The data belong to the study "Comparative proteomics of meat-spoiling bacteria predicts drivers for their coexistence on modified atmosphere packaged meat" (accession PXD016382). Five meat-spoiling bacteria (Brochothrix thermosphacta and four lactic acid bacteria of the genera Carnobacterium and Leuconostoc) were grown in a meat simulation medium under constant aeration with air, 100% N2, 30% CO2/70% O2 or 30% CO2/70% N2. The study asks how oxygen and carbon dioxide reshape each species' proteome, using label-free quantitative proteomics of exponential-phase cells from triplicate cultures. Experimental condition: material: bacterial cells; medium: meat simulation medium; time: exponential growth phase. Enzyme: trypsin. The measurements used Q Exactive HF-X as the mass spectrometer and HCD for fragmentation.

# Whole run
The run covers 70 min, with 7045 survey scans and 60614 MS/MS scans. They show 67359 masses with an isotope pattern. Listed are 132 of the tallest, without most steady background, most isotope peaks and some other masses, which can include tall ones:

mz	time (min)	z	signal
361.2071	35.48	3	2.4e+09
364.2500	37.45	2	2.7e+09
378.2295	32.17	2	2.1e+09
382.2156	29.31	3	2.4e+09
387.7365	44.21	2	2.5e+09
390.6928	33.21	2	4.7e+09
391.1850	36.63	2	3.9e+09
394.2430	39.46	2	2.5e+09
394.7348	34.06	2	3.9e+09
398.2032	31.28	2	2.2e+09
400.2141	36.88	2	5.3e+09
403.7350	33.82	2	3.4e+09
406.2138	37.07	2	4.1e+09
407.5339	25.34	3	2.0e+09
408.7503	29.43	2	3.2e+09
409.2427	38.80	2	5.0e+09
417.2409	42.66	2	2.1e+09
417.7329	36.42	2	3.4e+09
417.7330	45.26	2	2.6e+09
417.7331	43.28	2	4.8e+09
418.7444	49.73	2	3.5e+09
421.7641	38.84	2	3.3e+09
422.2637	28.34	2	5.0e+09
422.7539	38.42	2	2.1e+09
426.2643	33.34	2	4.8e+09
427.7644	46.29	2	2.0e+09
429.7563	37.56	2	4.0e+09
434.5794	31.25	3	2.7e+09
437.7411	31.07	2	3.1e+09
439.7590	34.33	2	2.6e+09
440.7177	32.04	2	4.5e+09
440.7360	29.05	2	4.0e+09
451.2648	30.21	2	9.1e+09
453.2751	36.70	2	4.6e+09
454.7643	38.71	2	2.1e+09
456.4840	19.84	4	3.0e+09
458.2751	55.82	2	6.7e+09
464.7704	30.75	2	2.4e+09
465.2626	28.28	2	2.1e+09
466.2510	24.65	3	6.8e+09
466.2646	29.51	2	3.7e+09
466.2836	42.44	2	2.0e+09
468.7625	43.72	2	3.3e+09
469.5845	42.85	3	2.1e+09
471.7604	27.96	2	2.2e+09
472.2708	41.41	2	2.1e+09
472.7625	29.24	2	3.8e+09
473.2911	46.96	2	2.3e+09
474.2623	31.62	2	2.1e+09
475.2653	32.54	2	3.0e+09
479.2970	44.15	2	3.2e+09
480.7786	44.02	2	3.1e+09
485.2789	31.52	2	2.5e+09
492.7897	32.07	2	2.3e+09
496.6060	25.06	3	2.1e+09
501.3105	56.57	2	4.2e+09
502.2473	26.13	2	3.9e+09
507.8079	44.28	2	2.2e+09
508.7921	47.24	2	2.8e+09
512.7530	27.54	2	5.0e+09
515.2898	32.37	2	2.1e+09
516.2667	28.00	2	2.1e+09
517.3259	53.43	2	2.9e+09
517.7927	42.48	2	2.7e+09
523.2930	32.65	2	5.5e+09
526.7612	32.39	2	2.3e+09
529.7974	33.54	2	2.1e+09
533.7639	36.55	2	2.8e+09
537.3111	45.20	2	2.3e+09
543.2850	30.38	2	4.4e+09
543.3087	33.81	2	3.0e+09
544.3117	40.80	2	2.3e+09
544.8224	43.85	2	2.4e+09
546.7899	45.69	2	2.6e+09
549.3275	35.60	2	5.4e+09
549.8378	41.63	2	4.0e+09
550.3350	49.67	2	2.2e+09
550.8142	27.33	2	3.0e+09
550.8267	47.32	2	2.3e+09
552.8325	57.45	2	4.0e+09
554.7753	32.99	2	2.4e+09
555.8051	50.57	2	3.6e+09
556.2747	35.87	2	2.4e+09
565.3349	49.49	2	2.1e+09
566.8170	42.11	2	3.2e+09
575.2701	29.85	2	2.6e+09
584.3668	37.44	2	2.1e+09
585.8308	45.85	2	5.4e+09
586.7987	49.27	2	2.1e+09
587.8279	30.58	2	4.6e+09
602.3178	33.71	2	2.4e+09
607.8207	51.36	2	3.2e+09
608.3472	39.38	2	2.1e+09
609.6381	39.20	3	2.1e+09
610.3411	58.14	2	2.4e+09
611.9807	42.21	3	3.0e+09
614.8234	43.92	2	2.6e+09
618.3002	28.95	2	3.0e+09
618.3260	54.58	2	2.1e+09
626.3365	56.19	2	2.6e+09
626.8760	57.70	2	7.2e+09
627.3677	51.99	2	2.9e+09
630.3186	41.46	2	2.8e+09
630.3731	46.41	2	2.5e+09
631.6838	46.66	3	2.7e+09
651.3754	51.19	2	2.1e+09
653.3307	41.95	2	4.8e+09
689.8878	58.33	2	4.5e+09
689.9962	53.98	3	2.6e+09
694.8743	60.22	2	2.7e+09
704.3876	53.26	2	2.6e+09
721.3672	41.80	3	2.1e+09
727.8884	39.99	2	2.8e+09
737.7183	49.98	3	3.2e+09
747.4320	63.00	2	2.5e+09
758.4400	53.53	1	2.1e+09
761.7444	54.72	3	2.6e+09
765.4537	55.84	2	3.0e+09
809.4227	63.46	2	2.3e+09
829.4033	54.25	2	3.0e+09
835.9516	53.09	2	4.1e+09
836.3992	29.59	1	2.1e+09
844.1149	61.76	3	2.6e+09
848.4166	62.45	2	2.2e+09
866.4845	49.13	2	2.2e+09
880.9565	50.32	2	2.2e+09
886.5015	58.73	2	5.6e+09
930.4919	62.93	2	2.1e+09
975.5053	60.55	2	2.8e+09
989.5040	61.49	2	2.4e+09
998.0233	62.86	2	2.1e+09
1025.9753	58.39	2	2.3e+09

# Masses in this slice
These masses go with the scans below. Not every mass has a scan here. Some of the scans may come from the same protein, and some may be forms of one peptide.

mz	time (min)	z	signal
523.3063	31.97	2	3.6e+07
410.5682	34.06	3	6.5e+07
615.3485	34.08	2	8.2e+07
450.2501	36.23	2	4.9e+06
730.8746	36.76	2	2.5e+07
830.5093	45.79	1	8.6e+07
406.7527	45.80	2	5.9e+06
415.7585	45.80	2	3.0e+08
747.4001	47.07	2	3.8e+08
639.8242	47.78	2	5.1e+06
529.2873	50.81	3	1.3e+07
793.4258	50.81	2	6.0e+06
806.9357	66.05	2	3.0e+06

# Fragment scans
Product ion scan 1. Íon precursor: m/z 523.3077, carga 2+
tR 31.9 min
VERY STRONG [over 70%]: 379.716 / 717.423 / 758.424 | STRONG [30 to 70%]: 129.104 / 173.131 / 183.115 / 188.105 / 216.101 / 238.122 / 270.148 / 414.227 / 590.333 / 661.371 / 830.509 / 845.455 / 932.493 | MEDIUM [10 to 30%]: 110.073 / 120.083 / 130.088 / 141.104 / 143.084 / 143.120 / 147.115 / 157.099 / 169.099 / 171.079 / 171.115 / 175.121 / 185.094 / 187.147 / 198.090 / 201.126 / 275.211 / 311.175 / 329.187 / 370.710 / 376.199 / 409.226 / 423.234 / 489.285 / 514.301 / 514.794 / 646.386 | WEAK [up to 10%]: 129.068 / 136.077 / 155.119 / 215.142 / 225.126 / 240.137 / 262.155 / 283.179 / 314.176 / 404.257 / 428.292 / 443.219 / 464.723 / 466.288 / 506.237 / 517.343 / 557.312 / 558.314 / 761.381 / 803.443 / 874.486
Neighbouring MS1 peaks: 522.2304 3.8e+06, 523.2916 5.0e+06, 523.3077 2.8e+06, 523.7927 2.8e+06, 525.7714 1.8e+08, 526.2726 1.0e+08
Best match: NTIAELEKK, probability 99%
From: ATP-dependent protease ATP-binding subunit clpL (C122C_1556, A0ABM9V7L8)
Annotated peaks:
129.104  y1-H2O
130.088  y1-NH3
147.115  y1
188.105  a2
198.090  b2-H2O
216.101  b2
275.211  y2
311.175  b3-H2O
314.176  internal IAE
329.187  b3
404.257  y3
443.219  internal AELE
466.288  y8++
514.301  precursor-H2O++
514.794  precursor-NH3++
517.343  y4
646.386  y5
717.423  y6
830.509  y7
Probably mixed in: LSSPATLNSR, charge 2, m/z 523.29; its peaks: y1 175.121, b2 201.126, y2 262.155, y3 376.199, y4 489.285, y5 590.333, y6 661.371, y7 758.424, y8 845.455, y9 932.493

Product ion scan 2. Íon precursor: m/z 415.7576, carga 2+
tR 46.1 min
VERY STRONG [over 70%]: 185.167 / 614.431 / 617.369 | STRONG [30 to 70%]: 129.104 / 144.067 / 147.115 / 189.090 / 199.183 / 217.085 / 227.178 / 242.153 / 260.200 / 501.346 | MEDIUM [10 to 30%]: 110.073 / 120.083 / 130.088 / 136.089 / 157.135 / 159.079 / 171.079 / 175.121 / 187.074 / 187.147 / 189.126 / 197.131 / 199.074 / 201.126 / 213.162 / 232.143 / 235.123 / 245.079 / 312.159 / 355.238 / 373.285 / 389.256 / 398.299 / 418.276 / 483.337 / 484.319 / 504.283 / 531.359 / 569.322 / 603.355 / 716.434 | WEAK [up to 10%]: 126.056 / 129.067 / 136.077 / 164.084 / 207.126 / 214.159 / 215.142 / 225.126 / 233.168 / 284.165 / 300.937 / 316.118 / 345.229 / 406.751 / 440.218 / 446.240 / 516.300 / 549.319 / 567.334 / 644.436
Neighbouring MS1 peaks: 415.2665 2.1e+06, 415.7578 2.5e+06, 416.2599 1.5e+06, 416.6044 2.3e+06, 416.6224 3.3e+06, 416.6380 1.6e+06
Best match: DTLQILK, probability 99%
From: ATP-dependent protease ATP-binding subunit clpL (C122C_1556, A0ABM9V7L8)
Annotated peaks:
129.104  y1-H2O
130.088  y1-NH3
147.115  y1
189.090  a2
199.074  b2-H2O
217.085  b2
260.200  y2
312.159  b3-H2O
355.238  internal LQI
373.285  y3
406.751  precursor-H2O++
440.218  b4-H2O
483.337  y4-H2O
484.319  y4-NH3
501.346  y4
614.431  y5

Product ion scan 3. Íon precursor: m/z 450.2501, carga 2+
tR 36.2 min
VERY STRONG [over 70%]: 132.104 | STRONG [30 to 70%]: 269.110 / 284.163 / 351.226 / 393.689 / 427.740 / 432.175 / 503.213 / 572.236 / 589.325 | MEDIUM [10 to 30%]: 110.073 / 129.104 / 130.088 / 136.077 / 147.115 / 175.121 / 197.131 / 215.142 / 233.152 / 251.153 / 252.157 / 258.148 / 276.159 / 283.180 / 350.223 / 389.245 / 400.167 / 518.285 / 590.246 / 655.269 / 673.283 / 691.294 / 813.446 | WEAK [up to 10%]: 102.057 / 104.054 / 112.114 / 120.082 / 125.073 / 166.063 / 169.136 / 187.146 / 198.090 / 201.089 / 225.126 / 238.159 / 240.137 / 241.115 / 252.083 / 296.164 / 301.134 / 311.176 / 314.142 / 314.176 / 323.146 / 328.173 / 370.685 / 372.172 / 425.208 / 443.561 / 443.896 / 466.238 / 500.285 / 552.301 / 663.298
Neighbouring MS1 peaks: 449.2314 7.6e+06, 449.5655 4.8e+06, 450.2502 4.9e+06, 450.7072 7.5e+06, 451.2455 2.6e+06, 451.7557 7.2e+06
Best match: NT[Dehydrated]IAELEK, probability 85%
From: ATP-dependent protease ATP-binding subunit clpL (C122C_1556, A0ABM9V7L8)
Annotated peaks:
102.057  imm. E
129.104  y1-H2O
130.088  y1-NH3
147.115  y1
198.090  b2
258.148  y2-H2O
276.159  y2
283.180  a3
311.176  b3
389.245  y3
518.285  y4
589.325  y5

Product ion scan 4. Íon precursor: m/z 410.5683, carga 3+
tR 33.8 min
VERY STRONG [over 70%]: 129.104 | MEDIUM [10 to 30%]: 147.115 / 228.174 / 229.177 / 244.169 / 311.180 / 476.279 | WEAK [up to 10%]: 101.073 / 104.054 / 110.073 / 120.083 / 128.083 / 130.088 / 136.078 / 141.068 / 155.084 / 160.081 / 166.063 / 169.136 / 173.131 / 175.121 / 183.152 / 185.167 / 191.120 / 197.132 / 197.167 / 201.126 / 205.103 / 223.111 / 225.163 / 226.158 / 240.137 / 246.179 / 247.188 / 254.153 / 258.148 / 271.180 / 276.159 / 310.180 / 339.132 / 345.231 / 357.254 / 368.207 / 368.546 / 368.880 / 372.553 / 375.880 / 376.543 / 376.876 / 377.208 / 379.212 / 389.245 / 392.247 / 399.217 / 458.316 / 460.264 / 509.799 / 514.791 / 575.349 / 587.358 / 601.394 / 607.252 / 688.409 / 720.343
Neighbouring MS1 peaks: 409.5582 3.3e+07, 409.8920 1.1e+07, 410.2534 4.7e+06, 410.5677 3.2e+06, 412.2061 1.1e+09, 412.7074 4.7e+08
Best match: NPVTDKVSLEK, probability 90%
From: ATP-dependent protease ATP-binding subunit clpL (C122C_1556, A0ABM9V7L8)
Annotated peaks:
129.104  y1-H2O
130.088  y1-NH3
147.115  y1
258.148  y2-H2O
276.159  y2
372.553  y10+++
389.245  y3
460.264  y8++
476.279  y4
509.799  y9++
575.349  y5

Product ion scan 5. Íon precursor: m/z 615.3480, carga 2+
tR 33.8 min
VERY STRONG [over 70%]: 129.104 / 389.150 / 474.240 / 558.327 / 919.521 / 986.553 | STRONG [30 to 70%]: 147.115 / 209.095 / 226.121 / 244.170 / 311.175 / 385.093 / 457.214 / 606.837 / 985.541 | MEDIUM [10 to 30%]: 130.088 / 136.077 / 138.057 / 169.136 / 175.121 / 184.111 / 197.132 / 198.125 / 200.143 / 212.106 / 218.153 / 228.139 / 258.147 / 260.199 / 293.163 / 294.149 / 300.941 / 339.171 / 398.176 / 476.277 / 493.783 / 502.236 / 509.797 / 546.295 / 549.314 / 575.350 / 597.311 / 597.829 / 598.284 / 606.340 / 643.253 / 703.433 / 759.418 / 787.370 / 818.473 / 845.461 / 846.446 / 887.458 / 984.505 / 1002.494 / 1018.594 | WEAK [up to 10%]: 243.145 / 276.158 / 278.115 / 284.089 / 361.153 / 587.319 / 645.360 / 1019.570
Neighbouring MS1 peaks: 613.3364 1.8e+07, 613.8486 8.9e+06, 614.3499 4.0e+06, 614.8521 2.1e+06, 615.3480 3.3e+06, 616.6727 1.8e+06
Same neutral mass as scan 4, at another charge and at about the same time. Shared peaks include that scan's y1, y2, y4, y5 and y9++.
Best match: NPVTDKVSLEK, probability 99%
From: ATP-dependent protease ATP-binding subunit clpL (C122C_1556, A0ABM9V7L8)
Annotated peaks:
129.104  y1-H2O
130.088  y1-NH3
147.115  y1
184.111  a2
212.106  b2
258.147  y2-H2O
276.158  y2
293.163  b3-H2O
294.149  b3-NH3
311.175  b3
476.277  y4
509.797  y9++
558.327  y10++
575.350  y5
606.340  precursor-H2O++
606.837  precursor-NH3++
818.473  y7
919.521  y8
1018.594  y9

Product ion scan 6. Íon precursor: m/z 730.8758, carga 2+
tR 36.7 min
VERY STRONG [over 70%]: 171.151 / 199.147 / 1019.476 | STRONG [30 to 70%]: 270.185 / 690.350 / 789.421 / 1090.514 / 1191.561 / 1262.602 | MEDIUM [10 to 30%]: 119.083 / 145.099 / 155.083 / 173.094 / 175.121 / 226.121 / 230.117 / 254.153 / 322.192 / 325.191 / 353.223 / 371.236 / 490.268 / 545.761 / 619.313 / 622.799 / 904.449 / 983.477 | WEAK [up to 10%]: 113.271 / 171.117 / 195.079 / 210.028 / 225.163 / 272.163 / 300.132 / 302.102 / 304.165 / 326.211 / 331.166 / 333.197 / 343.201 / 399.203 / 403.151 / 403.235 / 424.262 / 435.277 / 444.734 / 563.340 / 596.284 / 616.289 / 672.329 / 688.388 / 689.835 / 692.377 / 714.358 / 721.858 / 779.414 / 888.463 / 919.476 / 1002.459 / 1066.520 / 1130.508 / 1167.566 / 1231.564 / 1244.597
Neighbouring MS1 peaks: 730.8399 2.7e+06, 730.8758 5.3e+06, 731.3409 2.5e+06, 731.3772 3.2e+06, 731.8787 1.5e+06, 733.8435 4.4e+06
Best match: VVATAN[Deamidated]DVAESVER, probability 99%
From: ATP-dependent protease ATP-binding subunit clpL (C122C_1556, A0ABM9V7L8)
Annotated peaks:
145.099  internal AT-CO
155.083  internal AT-H2O
171.117  internal VA
171.151  a2
173.094  internal AT
175.121  y1
199.147  b2
254.153  internal VAT-H2O
270.185  b3
272.163  internal VAT
302.102  internal AN[Deamidated]D
304.165  y2
343.201  internal VATA
353.223  b4-H2O
371.236  b4
403.151  internal TAN[Deamidated]D
403.235  y3
424.262  b5-H2O
490.268  y4
545.761  y10++
596.284  y11++
619.313  y5
622.799  y12-H2O++
672.329  b7
690.350  y6
789.421  y7
904.449  y8
1002.459  y9-NH3
1019.476  y9
1090.514  y10
1191.561  y11
1244.597  y12-H2O
1262.602  y12

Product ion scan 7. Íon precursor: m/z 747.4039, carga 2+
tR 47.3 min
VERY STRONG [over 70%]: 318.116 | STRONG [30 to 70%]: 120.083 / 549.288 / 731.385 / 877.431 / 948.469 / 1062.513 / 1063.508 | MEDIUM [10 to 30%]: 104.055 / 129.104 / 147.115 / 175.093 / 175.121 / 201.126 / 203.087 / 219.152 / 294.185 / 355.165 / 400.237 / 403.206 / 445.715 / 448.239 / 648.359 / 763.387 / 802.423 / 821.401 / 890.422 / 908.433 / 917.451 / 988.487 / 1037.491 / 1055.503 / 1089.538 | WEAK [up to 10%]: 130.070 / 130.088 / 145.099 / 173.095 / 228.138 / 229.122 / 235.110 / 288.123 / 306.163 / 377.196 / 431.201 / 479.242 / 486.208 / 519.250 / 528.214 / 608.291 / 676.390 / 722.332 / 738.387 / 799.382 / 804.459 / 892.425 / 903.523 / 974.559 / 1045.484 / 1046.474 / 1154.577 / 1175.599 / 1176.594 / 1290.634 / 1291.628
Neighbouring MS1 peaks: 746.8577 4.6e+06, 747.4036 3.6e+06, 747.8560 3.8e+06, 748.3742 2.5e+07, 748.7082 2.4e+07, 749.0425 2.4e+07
Best match: AAVDYAVQYIPQR, probability 90%
From: ATP-dependent protease ATP-binding subunit clpL (C122C_1556, A0ABM9V7L8)
Annotated peaks:
175.121  y1
400.237  y3
676.390  y5
738.387  precursor-H2O++
974.559  y8

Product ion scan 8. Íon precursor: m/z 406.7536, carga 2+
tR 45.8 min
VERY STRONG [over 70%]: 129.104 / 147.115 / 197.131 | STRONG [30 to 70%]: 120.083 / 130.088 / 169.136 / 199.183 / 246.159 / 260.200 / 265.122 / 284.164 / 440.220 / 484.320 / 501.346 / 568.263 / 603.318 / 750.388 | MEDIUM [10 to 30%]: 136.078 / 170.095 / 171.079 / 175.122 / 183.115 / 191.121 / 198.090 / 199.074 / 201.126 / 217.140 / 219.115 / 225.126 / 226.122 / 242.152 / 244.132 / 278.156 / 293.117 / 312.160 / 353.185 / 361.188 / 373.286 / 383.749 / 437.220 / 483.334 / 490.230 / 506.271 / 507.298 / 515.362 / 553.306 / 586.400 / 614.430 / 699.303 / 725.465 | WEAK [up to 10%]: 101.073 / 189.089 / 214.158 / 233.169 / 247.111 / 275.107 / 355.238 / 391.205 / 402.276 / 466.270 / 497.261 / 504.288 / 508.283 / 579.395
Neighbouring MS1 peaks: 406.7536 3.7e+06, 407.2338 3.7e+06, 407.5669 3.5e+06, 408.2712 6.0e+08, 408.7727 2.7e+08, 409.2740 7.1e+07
Best match: D[Dehydrated]TLQILK, probability 45%; DT[Dehydrated]LQILK, probability 45%
The fragments leave the site open.
From: ATP-dependent protease ATP-binding subunit clpL (C122C_1556, A0ABM9V7L8)
Annotated peaks, taking the likeliest candidate:
101.073  imm. Q
129.104  y1-H2O
130.088  y1-NH3
147.115  y1
171.079  a2
199.074  b2
260.200  y2
284.164  a3
312.160  b3
355.238  internal LQI
373.286  y3
440.220  b4
483.334  y4-H2O
484.320  y4-NH3
501.346  y4
553.306  b5
614.430  y5

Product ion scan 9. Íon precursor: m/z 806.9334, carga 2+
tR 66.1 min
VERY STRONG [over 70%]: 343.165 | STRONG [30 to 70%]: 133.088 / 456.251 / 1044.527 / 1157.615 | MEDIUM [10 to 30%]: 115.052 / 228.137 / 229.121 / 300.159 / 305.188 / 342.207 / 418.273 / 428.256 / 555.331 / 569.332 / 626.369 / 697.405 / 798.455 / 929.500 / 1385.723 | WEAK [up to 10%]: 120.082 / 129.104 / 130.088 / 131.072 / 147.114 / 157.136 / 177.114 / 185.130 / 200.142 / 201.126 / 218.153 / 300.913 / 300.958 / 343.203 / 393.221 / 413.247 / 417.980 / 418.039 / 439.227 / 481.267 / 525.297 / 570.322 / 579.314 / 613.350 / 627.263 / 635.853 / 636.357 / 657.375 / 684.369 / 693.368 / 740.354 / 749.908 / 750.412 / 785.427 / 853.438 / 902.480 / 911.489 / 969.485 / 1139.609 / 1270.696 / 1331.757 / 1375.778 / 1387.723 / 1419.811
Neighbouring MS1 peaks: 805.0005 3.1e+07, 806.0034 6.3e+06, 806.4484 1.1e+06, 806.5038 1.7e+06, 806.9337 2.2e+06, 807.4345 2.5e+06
Best match: [Carbamyl]-AIDLLDMTAAHLSAK, probability 90%
From: ATP-dependent protease ATP-binding subunit clpL (C122C_1556, A0ABM9V7L8)
Annotated peaks:
115.052  b1
129.104  y1-H2O
130.088  y1-NH3
147.114  y1
200.142  a2
201.126  y2-NH3
218.153  y2
228.137  b2
229.121  internal ID
305.188  y3
342.207  internal IDL
343.165  b3
418.273  y4
428.256  a4
456.251  b4
555.331  y5
569.332  b5
579.314  y11++
626.369  y6
635.853  y12++
636.357  y12++ 13C
684.369  b6
693.368  y13++
697.405  y7
749.908  y14++
750.412  y14++ 13C
798.455  y8
911.489  y9-H2O
929.500  y9
969.485  b9-H2O
1044.527  y10
1139.609  y11-H2O
1157.615  y11
1270.696  y12
1385.723  y13

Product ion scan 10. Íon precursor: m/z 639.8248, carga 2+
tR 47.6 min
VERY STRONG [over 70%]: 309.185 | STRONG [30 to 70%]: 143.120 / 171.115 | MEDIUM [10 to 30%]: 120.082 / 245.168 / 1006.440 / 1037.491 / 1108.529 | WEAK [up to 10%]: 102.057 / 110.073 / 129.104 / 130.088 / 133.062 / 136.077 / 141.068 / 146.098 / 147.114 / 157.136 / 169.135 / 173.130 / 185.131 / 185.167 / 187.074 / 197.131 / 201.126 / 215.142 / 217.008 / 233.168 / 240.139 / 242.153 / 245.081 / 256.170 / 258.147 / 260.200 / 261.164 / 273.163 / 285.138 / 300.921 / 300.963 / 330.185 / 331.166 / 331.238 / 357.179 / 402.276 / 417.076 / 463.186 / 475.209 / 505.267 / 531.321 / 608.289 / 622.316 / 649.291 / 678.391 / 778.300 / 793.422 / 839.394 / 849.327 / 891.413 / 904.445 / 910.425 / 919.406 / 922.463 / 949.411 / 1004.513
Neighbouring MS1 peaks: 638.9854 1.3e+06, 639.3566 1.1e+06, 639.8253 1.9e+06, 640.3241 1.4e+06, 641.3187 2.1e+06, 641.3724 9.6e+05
Best match: AVADEDFEAALK, probability 99%
From: ATP-dependent protease ATP-binding subunit clpL (C122C_1556, A0ABM9V7L8)
Annotated peaks:
102.057  imm. E
120.082  imm. F
129.104  y1-H2O
130.088  y1-NH3
143.120  a2
147.114  y1
157.136  internal AL-CO
171.115  b2
185.131  internal AL
187.074  internal AD
242.153  b3
245.081  internal DE
256.170  internal AAL
260.200  y2
331.238  y3
357.179  b4
402.276  y4
463.186  internal DFEA
531.321  y5
678.391  y6
793.422  y7
904.445  y8-H2O
922.463  y8
1037.491  y9
1108.529  y10

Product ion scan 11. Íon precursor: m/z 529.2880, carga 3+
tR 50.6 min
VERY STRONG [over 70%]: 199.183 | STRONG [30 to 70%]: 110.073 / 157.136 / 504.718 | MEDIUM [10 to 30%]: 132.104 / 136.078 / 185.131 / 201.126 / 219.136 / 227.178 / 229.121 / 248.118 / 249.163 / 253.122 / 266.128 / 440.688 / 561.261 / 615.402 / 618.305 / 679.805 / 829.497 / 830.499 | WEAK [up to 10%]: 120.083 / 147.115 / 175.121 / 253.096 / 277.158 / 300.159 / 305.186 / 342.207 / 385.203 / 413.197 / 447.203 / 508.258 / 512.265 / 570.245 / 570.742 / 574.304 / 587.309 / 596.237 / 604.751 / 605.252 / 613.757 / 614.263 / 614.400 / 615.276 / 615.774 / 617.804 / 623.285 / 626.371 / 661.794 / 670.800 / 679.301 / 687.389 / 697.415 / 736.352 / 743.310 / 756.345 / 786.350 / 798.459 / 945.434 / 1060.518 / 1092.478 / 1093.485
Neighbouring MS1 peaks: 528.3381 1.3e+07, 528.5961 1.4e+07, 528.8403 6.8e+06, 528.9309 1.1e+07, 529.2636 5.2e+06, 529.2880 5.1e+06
Relative to scan 9, the neutral mass is about 27.01 Da lighter. The peaks in common include scan 9's y1, y3, y6, y7 and y8.
Best match: AIDLLDM[Oxidation]TAAHLSAK, probability 99%
From: ATP-dependent protease ATP-binding subunit clpL (C122C_1556, A0ABM9V7L8)
Annotated peaks:
110.073  imm. H
147.115  y1
157.136  a2
185.131  b2
201.126  y2-NH3
300.159  b3
305.186  y3
342.207  internal IDL
587.309  y11++
626.371  y6
697.415  y7
798.459  y8
1060.518  y10
Probably mixed in: RGTASTILYDAFDR, charge 3, m/z 529.28; its peaks: y1 175.121, y4 508.258, b6 574.304, y5 623.285, b7 687.389, y6 786.350

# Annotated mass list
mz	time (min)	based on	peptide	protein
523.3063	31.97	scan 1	NTIAELEKK	ATP-dependent protease ATP-binding subunit clpL (A0ABM9V7L8)
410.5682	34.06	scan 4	NPVTDKVSLEK	ATP-dependent protease ATP-binding subunit clpL (A0ABM9V7L8)
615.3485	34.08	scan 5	NPVTDKVSLEK	ATP-dependent protease ATP-binding subunit clpL (A0ABM9V7L8)
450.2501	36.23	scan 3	NT[Dehydrated]IAELEK	ATP-dependent protease ATP-binding subunit clpL (A0ABM9V7L8)
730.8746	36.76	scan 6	VVATAN[Deamidated]DVAESVER	ATP-dependent protease ATP-binding subunit clpL (A0ABM9V7L8)
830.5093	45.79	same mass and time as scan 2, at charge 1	DTLQILK	ATP-dependent protease ATP-binding subunit clpL (A0ABM9V7L8)
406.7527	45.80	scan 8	D[Dehydrated]TLQILK (site uncertain)	ATP-dependent protease ATP-binding subunit clpL (A0ABM9V7L8)
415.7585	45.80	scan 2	DTLQILK	ATP-dependent protease ATP-binding subunit clpL (A0ABM9V7L8)
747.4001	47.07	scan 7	AAVDYAVQYIPQR	ATP-dependent protease ATP-binding subunit clpL (A0ABM9V7L8)
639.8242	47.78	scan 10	AVADEDFEAALK	ATP-dependent protease ATP-binding subunit clpL (A0ABM9V7L8)
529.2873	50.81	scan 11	AIDLLDM[Oxidation]TAAHLSAK	ATP-dependent protease ATP-binding subunit clpL (A0ABM9V7L8)
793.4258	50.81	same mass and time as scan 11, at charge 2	AIDLLDM[Oxidation]TAAHLSAK	ATP-dependent protease ATP-binding subunit clpL (A0ABM9V7L8)
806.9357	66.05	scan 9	[Carbamyl]-AIDLLDMTAAHLSAK	ATP-dependent protease ATP-binding subunit clpL (A0ABM9V7L8)

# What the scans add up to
- Scans 1, 2, 3, 4, 5, 6, 7, 8, 9, 10 and 11: 8 peptides of ATP-dependent protease ATP-binding subunit clpL (C122C_1556, A0ABM9V7L8). These scans cover residues 273-279, 300-312, 318-343, 355-366, 369-377 and 387-400 of its 707 residues.